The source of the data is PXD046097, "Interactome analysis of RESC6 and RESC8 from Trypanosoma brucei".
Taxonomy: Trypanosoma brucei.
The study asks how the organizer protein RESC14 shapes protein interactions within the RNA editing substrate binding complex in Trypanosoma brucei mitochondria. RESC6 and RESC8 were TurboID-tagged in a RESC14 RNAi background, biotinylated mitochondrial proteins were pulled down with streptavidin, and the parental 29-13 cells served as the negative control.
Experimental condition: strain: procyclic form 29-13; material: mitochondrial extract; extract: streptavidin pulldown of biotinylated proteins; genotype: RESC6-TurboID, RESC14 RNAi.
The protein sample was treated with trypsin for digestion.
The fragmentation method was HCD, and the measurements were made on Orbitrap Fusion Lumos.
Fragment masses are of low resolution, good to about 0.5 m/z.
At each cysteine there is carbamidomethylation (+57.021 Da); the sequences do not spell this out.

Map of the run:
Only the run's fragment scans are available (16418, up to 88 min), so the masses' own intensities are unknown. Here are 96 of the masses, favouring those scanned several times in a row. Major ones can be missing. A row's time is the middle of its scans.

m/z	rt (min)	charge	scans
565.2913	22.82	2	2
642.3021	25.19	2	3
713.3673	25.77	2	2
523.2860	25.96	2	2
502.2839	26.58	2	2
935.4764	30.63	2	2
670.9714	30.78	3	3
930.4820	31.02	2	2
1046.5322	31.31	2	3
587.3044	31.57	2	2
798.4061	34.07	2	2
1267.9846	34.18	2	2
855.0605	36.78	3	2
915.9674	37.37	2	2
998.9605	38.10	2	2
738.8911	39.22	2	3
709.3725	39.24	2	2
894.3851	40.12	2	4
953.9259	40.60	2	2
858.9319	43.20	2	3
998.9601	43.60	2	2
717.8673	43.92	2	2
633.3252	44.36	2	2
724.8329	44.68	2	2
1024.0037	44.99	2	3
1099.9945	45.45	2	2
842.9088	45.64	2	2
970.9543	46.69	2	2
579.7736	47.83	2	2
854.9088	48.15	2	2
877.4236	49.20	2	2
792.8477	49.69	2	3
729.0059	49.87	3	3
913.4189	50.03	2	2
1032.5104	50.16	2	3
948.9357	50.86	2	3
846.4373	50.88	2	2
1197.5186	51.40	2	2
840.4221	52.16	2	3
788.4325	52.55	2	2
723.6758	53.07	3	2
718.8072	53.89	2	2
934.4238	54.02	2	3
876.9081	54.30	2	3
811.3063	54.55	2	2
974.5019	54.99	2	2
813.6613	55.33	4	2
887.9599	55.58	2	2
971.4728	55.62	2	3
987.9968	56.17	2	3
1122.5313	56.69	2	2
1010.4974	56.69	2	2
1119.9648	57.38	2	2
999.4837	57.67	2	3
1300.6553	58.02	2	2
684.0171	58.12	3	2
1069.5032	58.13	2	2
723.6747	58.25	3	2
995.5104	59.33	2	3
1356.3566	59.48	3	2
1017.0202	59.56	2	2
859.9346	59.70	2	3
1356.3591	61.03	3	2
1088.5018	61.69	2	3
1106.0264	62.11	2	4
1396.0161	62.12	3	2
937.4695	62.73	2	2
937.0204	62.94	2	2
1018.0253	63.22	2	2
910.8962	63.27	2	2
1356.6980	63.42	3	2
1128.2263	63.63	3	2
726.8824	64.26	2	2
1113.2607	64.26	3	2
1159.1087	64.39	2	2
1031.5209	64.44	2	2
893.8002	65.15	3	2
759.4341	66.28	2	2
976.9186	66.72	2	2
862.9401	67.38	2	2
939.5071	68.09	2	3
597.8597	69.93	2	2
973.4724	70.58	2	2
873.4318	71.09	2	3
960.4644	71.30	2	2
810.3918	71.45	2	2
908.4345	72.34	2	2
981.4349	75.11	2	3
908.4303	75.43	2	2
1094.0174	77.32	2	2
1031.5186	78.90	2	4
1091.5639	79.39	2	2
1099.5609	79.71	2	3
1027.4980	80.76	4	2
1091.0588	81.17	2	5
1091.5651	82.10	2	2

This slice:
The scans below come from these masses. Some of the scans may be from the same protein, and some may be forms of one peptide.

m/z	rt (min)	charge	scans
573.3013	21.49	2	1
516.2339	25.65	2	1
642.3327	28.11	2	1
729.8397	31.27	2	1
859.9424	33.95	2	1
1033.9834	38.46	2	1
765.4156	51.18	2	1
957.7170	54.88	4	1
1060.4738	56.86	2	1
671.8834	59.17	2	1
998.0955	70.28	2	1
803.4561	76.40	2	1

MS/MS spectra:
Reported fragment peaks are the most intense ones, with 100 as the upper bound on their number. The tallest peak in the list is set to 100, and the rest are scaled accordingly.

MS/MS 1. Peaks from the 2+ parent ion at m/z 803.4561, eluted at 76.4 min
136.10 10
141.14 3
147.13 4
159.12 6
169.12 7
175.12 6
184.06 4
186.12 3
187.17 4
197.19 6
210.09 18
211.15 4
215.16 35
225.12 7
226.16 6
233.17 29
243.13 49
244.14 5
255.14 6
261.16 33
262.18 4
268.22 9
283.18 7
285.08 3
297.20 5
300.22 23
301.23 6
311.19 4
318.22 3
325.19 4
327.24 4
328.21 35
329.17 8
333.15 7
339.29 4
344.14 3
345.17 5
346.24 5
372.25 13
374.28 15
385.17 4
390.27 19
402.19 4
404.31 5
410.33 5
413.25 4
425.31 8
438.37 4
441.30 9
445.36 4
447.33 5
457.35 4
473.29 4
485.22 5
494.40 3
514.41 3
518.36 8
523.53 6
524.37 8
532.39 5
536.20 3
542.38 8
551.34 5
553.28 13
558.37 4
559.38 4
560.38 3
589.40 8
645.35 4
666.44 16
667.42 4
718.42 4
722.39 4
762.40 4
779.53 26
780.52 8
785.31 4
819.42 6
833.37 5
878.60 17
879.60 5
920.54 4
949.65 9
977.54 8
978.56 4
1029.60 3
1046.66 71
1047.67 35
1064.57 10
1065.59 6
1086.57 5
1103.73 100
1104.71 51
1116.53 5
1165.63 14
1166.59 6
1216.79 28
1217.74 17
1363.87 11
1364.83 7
Interpreted peaks:
- y1+ +R, 175.12
- y3+ +SY, 425.31
- y4+ +Q, 553.28
- y5+ +L, 666.44
- y6+ +L, 779.53
- y7+ +V, 878.60
- y8+ +A, 949.65
- y9+ +P, 1046.66
- y10+ +G, 1103.73
- y11+ +L, 1216.79
- y12+ +F, 1363.87
- b2+ +EL, 243.13
- b3+ +F, 390.27
- y9-NH3+, 1029.60
- b2-H2O+, 225.12
- b3-H2O+, 372.25
- b5-H2O+, 542.38
- a2+, 215.16
- a5+, 532.39
- imm. Y, 136.10
- y5+ isotope, 667.42
- y6+ isotope, 780.52
- y7+ isotope, 879.60
- y9+ isotope, 1047.67
- y10+ isotope, 1104.71
- y11+ isotope, 1217.74
- y12+ isotope, 1364.83
Plausible peptides:
1) ELFLGPAVLLQSYR (confidence 0.99)
Source protein: Succinate dehydrogenase, putative (Tb09.160.4380, Q38EW9)

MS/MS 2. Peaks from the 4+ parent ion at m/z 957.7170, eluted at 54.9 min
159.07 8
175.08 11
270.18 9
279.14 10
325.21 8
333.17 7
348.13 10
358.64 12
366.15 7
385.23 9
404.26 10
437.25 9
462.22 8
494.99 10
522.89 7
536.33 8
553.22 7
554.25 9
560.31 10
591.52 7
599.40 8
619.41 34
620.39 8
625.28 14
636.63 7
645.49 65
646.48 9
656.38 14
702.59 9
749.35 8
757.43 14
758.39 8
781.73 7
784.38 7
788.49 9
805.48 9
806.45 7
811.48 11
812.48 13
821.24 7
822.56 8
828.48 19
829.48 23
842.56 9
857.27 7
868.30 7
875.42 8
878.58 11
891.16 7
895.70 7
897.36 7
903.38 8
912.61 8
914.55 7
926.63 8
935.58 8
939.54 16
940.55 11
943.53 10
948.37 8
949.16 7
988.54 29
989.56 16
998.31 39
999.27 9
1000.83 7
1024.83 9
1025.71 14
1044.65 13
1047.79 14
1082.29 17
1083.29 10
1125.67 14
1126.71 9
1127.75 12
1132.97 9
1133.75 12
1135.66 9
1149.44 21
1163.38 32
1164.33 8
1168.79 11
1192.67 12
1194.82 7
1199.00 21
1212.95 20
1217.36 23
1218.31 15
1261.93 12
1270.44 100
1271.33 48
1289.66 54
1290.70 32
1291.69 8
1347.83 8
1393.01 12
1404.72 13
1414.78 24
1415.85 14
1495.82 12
Interpreted peaks:
- y1+ +R, 175.08
- y3+ +TW, 462.22
- y4+ +H, 599.40
- y5+ +G, 656.38
- y6+ +T, 757.43
- y7+ +A, 828.48
- y8+ +C, 988.54
- y8++, 494.99
- y9+ +F, 1135.66
- y10+ +G, 1192.67
- y11+ +P, 1289.66
- y11++, 645.49
- y12+ +D, 1404.72
- y25++, 1393.01
- b5+, 619.41
- b7+ +PL, 829.48
- b8+ +N, 943.53
- b9+ +T, 1044.65
- b9++, 522.89
- b13+, 1414.78
- b15++ +LR, 842.56
- b18++ +PVD, 998.31
- b19++ +V, 1047.79
- b20++ +C, 1127.75
- b21++ +A, 1163.38
- b23++ +VD, 1270.44
- b7-NH3+, 812.48
- b8-NH3+, 926.63
- b7-H2O+ or y7-NH3+, 811.48
- y18++ or b28+++, 1024.83
- imm. W, 159.07
- b5+ isotope, 620.39
- y6+ isotope, 758.39
- y8+ isotope, 989.56
- y11+ isotope, 1290.70
- b13+ isotope, 1415.85
Plausible peptides:
1) RYEGIPLNTPSADLRPVDVCAVDPGFCATGHTWR (confidence 0.99)
Source protein: Short-chain dehydrogenase, putative (Tb08.11J15.140, Q57YP2)

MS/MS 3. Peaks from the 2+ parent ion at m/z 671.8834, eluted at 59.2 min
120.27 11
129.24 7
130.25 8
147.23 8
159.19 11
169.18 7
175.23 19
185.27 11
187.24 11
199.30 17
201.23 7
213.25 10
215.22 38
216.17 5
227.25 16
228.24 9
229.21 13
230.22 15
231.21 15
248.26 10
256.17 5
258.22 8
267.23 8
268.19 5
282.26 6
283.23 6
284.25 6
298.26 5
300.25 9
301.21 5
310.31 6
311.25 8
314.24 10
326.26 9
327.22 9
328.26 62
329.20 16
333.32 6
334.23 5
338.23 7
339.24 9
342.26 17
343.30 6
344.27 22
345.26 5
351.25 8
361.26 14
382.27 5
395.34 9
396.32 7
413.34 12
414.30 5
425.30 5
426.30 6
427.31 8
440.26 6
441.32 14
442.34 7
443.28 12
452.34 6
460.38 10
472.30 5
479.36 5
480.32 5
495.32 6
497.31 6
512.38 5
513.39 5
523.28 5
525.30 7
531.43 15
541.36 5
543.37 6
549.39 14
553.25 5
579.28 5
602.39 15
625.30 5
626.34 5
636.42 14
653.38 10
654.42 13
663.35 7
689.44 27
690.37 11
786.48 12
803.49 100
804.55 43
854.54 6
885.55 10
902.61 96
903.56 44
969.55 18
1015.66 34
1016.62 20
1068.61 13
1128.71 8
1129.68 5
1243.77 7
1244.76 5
Interpreted peaks:
- y1+ +R, 175.23
- y2+ +W, 361.26
- y3+ +V, 460.38
- y4+ +A, 531.43
- y5+ +A, 602.39
- y6+ +S, 689.44
- y7+ +N, 803.49
- y8+ +V, 902.61
- y9+ +L, 1015.66
- y10+ +L, 1128.71
- y11+ +D, 1243.77
- b2+ +VD, 215.22
- b3+ +L, 328.26
- b4+ +L, 441.32
- b6+ +VN, 654.42
- y2-NH3+, 344.27
- y3-NH3+, 443.28
- y4-H2O+, 513.39
- y7-NH3+, 786.48
- y8-NH3+, 885.55
- b3-H2O+, 310.31
- b6-H2O+, 636.42
- a2+, 187.24
- a3+, 300.25
- a4+, 413.34
- a5+, 512.38
- imm. W, 159.19
- y6+ isotope, 690.37
- y7+ isotope, 804.55
- y8+ isotope, 903.56
- y9+ isotope, 1016.62
- y10+ isotope, 1129.68
- y11+ isotope, 1244.76
Plausible peptides:
1) VDLLVNSAAVWR (confidence 0.99)
Source protein: Short-chain dehydrogenase, putative (Tb08.11J15.140, Q57YP2)

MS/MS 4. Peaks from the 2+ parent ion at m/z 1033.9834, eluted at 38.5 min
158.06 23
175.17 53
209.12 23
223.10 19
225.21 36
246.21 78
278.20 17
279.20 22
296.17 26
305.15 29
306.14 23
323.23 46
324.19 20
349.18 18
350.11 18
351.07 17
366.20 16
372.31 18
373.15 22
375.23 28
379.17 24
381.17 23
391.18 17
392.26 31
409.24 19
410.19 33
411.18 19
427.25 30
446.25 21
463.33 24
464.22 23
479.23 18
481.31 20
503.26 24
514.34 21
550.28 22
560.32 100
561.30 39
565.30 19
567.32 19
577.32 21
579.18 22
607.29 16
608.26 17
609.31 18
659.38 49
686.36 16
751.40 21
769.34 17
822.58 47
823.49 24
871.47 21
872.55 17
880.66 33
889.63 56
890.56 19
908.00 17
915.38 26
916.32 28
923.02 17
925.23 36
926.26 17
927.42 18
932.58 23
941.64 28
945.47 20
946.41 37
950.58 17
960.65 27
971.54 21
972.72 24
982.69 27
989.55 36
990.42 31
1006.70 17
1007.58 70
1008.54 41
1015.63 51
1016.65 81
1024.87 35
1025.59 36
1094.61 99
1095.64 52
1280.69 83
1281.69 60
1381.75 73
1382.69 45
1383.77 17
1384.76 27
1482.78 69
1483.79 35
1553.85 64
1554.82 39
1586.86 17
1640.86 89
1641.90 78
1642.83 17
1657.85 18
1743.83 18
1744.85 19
Interpreted peaks:
- y1+ +R, 175.17
- y4+ +DFI, 550.28
- y5+ +G, 607.29
- y8+ +SWQ, 1008.54
- y11+ +ANS, 1280.69
- y16++, 941.64
- b3+ +ANM[+31.9898], 349.18
- b7-H2O+, 769.34
- a2+ or y1-NH3+, 158.06
- p-H2O++, 1024.87
- y11+ isotope, 1281.69
Plausible peptides:
1) ANM[+31.9898]LVPEANSSWQGDFIR (confidence 0.40)
Source protein: Dihydrolipoamide acetyltransferase component of pyruvate dehydrogenase complex (Tb10.6k15.3080, Q38AK7), if the peptide is right

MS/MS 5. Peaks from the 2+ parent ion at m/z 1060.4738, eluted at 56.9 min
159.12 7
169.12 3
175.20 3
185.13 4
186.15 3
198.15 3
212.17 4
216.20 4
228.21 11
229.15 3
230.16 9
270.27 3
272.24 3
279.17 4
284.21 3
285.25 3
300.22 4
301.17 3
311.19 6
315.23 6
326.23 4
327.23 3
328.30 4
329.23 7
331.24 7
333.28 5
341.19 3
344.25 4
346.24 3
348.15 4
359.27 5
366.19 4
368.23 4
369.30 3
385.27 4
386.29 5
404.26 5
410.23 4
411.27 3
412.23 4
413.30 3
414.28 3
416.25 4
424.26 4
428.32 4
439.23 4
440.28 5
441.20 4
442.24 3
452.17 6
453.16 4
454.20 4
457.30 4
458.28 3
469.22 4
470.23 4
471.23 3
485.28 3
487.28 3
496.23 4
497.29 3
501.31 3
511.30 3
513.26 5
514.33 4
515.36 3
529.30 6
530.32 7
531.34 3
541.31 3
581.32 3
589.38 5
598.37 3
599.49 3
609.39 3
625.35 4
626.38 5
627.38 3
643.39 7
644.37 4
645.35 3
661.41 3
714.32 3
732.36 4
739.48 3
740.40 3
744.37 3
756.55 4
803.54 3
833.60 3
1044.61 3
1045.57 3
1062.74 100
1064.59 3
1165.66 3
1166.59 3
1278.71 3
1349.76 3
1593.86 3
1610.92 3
Interpreted peaks: nothing assigned
Plausible peptides: unknown

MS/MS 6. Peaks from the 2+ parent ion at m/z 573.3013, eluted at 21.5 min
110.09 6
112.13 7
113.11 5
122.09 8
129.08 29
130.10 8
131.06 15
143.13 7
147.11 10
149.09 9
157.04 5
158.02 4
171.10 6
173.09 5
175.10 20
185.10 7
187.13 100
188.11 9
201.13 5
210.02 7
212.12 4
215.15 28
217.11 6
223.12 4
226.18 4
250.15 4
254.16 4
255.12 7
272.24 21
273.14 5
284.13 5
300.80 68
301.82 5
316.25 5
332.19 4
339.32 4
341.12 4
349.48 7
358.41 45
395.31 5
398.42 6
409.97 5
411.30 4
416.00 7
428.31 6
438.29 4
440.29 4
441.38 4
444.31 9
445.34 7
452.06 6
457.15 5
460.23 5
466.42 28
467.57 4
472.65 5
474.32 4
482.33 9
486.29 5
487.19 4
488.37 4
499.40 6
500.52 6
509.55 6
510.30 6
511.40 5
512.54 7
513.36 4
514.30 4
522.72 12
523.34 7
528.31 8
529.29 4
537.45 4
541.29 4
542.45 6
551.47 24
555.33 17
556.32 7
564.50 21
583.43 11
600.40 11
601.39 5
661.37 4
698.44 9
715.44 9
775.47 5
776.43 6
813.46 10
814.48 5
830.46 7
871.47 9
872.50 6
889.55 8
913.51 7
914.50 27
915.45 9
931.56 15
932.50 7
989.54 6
Interpreted peaks:
- y1+ +R, 175.10
- y2+ +P, 272.24
- y3+ +R, 428.31
- y4+ +A, 499.40
- y5+ +T, 600.40
- y5++, 300.80
- y6+ +D, 715.44
- y6++, 358.41
- y7+ +D, 830.46
- y8+ +T, 931.56
- y8++, 466.42
- y9++ +L, 522.72
- b2+ +TL, 215.15
- b3+ +T, 316.25
- y2-H2O+, 254.16
- y3-NH3+, 411.30
- y4-NH3+, 482.33
- y5-NH3+, 583.43
- y6-NH3+, 698.44
- y7-NH3+, 813.46
- y8-H2O+, 913.51
- y8-NH3+, 914.50
- b5-H2O+, 528.31
- a2+, 187.13
- p-H2O++, 564.50
- y5+ isotope, 601.39
- y7-NH3+ isotope, 814.48
- y8-NH3+ isotope, 915.45
- y8+ isotope, 932.50
Plausible peptides:
1) TLTDDTARPR (confidence 0.99)
Source protein: Fatty acyl CoA syntetase 1 (Tb09.160.2770, Q38FC0)

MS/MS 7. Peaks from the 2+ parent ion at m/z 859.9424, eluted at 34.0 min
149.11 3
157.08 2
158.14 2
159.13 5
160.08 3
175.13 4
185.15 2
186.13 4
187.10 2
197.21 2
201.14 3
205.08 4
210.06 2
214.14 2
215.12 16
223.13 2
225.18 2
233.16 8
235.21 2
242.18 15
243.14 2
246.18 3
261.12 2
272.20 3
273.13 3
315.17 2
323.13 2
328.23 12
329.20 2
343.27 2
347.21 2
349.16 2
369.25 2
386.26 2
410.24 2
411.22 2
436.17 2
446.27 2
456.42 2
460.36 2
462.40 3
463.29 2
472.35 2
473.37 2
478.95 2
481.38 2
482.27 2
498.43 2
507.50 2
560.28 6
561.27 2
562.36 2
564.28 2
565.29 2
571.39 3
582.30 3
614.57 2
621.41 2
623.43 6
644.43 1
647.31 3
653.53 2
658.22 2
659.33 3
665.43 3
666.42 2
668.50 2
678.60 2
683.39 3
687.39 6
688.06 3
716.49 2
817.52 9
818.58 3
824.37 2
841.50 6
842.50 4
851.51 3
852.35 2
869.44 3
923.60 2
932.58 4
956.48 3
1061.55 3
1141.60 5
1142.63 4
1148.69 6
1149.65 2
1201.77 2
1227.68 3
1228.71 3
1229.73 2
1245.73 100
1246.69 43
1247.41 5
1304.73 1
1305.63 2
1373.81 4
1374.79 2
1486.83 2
Interpreted peaks:
- y1+ +R, 175.13
- y2+ +A, 246.18
- y3+ +T, 347.21
- y4+ +L, 460.36
- y6+ +QQ, 716.49
- y7+ +T, 817.52
- y8+ +D, 932.58
- y9+ +E, 1061.55
- y10+ +S, 1148.69
- y11+ +P, 1245.73
- y11++, 623.43
- y12+ +K, 1373.81
- b2+ +MT, 233.16
- y1-NH3+, 158.14
- y11-H2O+, 1227.68
- y11-NH3+, 1228.71
- b2-H2O+, 215.12
- b3-H2O+, 328.23
- y7+ isotope, 818.58
- y10+ isotope, 1149.65
- y11-NH3+ isotope, 1229.73
- y11+ isotope, 1246.69
- y12+ isotope, 1374.79
Plausible peptides:
1) MTLKPSEDTQQLTAR (confidence 0.99)
Source protein: Short-chain dehydrogenase, putative (Tb08.11J15.140, Q57YP2)

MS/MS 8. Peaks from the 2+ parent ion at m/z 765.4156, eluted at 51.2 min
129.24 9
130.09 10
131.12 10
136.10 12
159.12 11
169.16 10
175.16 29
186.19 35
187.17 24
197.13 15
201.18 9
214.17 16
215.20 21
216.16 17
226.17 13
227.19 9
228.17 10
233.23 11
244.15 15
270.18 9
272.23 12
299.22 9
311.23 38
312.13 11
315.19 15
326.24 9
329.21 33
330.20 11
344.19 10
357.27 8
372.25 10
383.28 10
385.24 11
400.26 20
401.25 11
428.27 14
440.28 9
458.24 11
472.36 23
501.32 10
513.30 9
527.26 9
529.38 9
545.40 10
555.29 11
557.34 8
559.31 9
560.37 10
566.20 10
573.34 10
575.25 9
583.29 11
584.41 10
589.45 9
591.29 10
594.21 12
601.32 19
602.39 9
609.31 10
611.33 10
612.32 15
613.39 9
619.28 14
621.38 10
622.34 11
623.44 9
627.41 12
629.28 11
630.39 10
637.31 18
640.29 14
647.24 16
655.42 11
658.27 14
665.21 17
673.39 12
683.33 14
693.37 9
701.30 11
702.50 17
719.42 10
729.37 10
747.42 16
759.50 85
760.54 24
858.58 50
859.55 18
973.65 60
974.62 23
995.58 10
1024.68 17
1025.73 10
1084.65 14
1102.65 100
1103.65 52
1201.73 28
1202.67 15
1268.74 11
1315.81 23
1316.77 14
Interpreted peaks:
- y1+ +R, 175.16
- y4+ +ALL, 472.36
- y6+ +TE, 702.50
- y7+ +G, 759.50
- y8+ +V, 858.58
- y9+ +D, 973.65
- y10+ +E, 1102.65
- y11+ +V, 1201.73
- y12+ +N, 1315.81
- b2+ +LT, 215.20
- b3+ +N, 329.21
- b4+ +V, 428.27
- b5+ +E, 557.34
- y10-H2O+, 1084.65
- b2-H2O+, 197.13
- b3-H2O+, 311.23
- b6-NH3+, 655.42
- a5+, 529.38
- y5+ or y11++, 601.32
- y7+ isotope, 760.54
- y8+ isotope, 859.55
- y9+ isotope, 974.62
- y10+ isotope, 1103.65
- y11+ isotope, 1202.67
- y12+ isotope, 1316.77
Plausible peptides:
1) LTNVEDVGTEALLR (confidence 0.99)
Source protein: Uncharacterized protein (Tb11.01.4590, Q382Q7)

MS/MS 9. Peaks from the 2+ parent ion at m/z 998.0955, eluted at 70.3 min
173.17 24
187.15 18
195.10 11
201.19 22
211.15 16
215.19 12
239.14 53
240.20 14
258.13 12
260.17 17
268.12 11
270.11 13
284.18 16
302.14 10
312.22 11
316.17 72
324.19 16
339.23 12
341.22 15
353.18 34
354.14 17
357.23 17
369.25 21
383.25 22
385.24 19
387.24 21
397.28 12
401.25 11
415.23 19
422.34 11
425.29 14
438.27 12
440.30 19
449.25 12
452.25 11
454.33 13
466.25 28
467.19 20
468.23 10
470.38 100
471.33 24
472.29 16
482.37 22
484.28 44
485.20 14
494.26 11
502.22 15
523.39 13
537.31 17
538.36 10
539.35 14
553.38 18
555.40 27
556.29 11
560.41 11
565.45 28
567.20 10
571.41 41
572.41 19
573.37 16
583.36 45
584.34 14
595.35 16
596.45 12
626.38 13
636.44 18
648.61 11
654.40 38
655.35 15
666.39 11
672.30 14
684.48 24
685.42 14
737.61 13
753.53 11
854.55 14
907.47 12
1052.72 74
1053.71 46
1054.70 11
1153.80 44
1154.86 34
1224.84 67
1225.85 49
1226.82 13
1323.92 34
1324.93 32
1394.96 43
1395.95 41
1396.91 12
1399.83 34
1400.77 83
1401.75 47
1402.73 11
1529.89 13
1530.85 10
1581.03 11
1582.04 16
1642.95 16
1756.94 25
Interpreted peaks:
- y2+ +IK, 260.17
- y4+ +PI, 470.38
- y5+ +T, 571.41
- y6+ +I, 684.48
- y8+ +GL, 854.55
- y10+ +PT, 1052.72
- y11+ +T, 1153.80
- y12+ +A, 1224.84
- y13+ +V, 1323.92
- y14+ +A, 1394.96
- y16+ +SV, 1581.03
- b2+ +TV, 201.19
- b3+ +D, 316.17
- b4+ +V, 415.23
- b5+ +S, 502.22
- b7+ +VA, 672.30
- y5-H2O+, 553.38
- b4-H2O+, 397.28
- b5-H2O+, 484.28
- b6-H2O+, 583.36
- b7-H2O+, 654.40
- b8-H2O+, 753.53
- a2+, 173.17
- a4+, 387.24
- y4+ isotope, 471.33
- b5-H2O+ isotope, 485.20
- y5+ isotope, 572.41
- b6-H2O+ isotope, 584.34
- b7-H2O+ isotope, 655.35
- y6+ isotope, 685.42
- y10+ isotope, 1053.71
- y11+ isotope, 1154.86
- y12+ isotope, 1225.85
- y13+ isotope, 1324.93
- y14+ isotope, 1395.95
Plausible peptides:
1) TVDVSVAVATPTGLITPIIK (confidence 0.99)
Source protein: Dihydrolipoamide acetyltransferase component of pyruvate dehydrogenase complex (Tb10.6k15.3080, Q38AK7)

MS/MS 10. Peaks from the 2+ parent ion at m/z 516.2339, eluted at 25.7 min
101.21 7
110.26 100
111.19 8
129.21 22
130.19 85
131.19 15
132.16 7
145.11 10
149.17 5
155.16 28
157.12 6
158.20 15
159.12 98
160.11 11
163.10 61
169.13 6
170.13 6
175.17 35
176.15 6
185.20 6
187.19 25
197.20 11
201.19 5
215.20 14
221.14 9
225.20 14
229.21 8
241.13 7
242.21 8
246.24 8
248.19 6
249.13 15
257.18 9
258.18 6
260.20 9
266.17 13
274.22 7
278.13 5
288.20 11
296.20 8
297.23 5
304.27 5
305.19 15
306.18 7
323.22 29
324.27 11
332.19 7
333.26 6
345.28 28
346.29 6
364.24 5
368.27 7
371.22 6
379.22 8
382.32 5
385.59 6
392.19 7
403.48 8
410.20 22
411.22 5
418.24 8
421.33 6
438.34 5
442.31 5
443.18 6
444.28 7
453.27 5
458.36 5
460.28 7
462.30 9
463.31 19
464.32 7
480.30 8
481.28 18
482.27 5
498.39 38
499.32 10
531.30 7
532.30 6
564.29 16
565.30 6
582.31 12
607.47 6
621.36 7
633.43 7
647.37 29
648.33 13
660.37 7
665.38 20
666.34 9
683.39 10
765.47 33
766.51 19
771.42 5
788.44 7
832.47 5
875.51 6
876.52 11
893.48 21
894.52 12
Interpreted peaks:
- y1+ +R, 175.17
- y2+ +L, 288.20
- b2+ +HQ, 266.17
- y1-H2O+, 157.12
- b2-H2O+, 248.19
- b2-NH3+, 249.13
Plausible peptides:
1) HQM[+15.9949]SEDLR (confidence 0.80)
Source protein: fumarate reductase (NADH) (Tb10.70.3720, Q38BN4), if the peptide is right

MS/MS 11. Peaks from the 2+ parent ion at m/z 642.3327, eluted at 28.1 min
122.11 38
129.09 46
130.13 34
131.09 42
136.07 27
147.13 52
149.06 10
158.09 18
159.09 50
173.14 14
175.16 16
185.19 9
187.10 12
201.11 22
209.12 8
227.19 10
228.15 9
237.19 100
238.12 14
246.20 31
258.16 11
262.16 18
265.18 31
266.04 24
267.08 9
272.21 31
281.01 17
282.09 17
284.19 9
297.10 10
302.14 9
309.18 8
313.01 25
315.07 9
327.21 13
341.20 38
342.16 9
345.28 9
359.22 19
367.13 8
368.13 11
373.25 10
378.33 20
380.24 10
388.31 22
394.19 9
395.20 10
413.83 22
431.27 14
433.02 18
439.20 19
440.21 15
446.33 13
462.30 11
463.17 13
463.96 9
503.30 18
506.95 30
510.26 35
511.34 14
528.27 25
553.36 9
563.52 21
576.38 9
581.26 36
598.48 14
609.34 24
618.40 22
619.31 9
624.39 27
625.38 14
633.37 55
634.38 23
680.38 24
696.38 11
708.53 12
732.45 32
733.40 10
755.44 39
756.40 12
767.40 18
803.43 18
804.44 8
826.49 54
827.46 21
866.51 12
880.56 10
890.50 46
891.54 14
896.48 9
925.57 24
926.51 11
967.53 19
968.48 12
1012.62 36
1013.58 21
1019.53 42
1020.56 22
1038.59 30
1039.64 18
Interpreted peaks:
- y1+ +K, 147.13
- y2+ +V, 246.20
- y4+ +AA, 388.31
- y5+ +D, 503.30
- y6+ +D, 618.40
- y7+ +H, 755.44
- y8+ +A, 826.49
- y9+ +V, 925.57
- y10+ +S, 1012.62
- y10++, 506.95
- y11++ +L, 563.52
- b2+ +SA, 159.09
- b3+ +L, 272.21
- b4+ +S, 359.22
- b9+, 896.48
- b10+ +A, 967.53
- b11+ +A, 1038.59
- y1-H2O+, 129.09
- b4-H2O+, 341.20
- a2+, 131.09
- p-H2O++, 633.37
- y6+ isotope, 619.31
- y7+ isotope, 756.40
- y8+ isotope, 827.46
- y9+ isotope, 926.51
- b10+ isotope, 968.48
- y10+ isotope, 1013.58
- b11+ isotope, 1039.64
Plausible peptides:
1) SALSVAHDDAAVK (confidence 0.99)
Source protein: NADH-ubiquinone oxidoreductase complex I subunit (Tb03.28C22.920, Q57WA2)

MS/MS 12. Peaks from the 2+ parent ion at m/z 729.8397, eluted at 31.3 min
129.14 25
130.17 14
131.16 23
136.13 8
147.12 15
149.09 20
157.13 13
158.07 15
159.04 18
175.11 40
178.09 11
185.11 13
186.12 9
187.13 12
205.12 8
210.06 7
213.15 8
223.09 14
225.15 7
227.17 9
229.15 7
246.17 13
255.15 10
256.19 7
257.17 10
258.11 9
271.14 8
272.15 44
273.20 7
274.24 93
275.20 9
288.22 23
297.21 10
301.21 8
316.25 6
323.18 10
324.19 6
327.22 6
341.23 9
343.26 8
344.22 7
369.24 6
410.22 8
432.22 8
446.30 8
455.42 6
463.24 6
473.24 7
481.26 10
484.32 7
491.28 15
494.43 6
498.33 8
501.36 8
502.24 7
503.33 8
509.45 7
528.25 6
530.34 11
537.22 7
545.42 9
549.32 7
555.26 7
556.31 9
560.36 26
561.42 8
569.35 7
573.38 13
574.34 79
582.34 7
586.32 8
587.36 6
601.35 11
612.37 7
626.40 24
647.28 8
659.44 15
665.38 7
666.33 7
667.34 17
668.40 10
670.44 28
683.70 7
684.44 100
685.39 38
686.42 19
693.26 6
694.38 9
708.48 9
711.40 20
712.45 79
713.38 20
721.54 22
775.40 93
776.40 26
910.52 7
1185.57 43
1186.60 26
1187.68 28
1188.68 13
Interpreted peaks:
- y1+ +R, 175.11
- y2+ +V, 274.24
- y4+ +CD, 549.32
- y6+ +PE, 775.40
- y10+, 1187.68
- b2+ +RD, 272.15
- b3+ +P, 369.24
- b5+ +SL, 569.35
- b6+ +D, 684.44
- b8+ +PE, 910.52
- b10+ +CD, 1185.57
- y1-H2O+, 157.13
- y2-NH3+, 257.17
- b2-NH3+, 255.15
- b6-NH3+, 667.34
- a1+, 129.14
- a3+, 341.23
- b6+ isotope, 685.39
- y6+ isotope, 776.40
- b10+ isotope, 1186.60
- y10+ isotope, 1188.68
Plausible peptides:
1) RDPSLDPECDVR (confidence 0.99)
Source protein: Mitochondrial glycoprotein-like protein (Tb07.21H15.310, Q57XS8)

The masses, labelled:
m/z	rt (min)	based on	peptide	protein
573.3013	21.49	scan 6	TLTDDTARPR	Fatty acyl CoA syntetase 1 (Q38FC0)
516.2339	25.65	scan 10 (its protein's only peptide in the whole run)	HQM[+15.9949]SEDLR (uncertain)	fumarate reductase (NADH) (Q38BN4), if the peptide is right (rests on one peptide)
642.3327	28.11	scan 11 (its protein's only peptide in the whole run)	SALSVAHDDAAVK	Tb03.28C22.920 (rests on one peptide)
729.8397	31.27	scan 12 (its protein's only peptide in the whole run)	RDPSLDPECDVR	Tb07.21H15.310 (rests on one peptide)
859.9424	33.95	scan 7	MTLKPSEDTQQLTAR	Tb08.11J15.140
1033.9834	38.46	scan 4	ANM[+31.9898]LVPEANSSWQGDFIR (only a guess)	Dihydrolipoamide acetyltransferase component of pyruvate dehydrogenase complex (Q38AK7), if the peptide is right
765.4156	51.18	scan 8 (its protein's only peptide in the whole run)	LTNVEDVGTEALLR	Uncharacterized protein (Q382Q7) (rests on one peptide)
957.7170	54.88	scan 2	RYEGIPLNTPSADLRPVDVCAVDPGFCATGHTWR	Tb08.11J15.140
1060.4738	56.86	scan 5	unknown	-
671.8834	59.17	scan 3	VDLLVNSAAVWR	Tb08.11J15.140
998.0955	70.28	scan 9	TVDVSVAVATPTGLITPIIK	Dihydrolipoamide acetyltransferase component of pyruvate dehydrogenase complex (Q38AK7)
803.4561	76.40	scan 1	ELFLGPAVLLQSYR	Succinate dehydrogenase, putative (Q38EW9)

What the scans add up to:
- Scans 2, 3 and 7: 3 peptides of Short-chain dehydrogenase, putative (Tb08.11J15.140, Q57YP2). These scans cover residues 226-237, 299-313 and 333-366 of its 474 residues.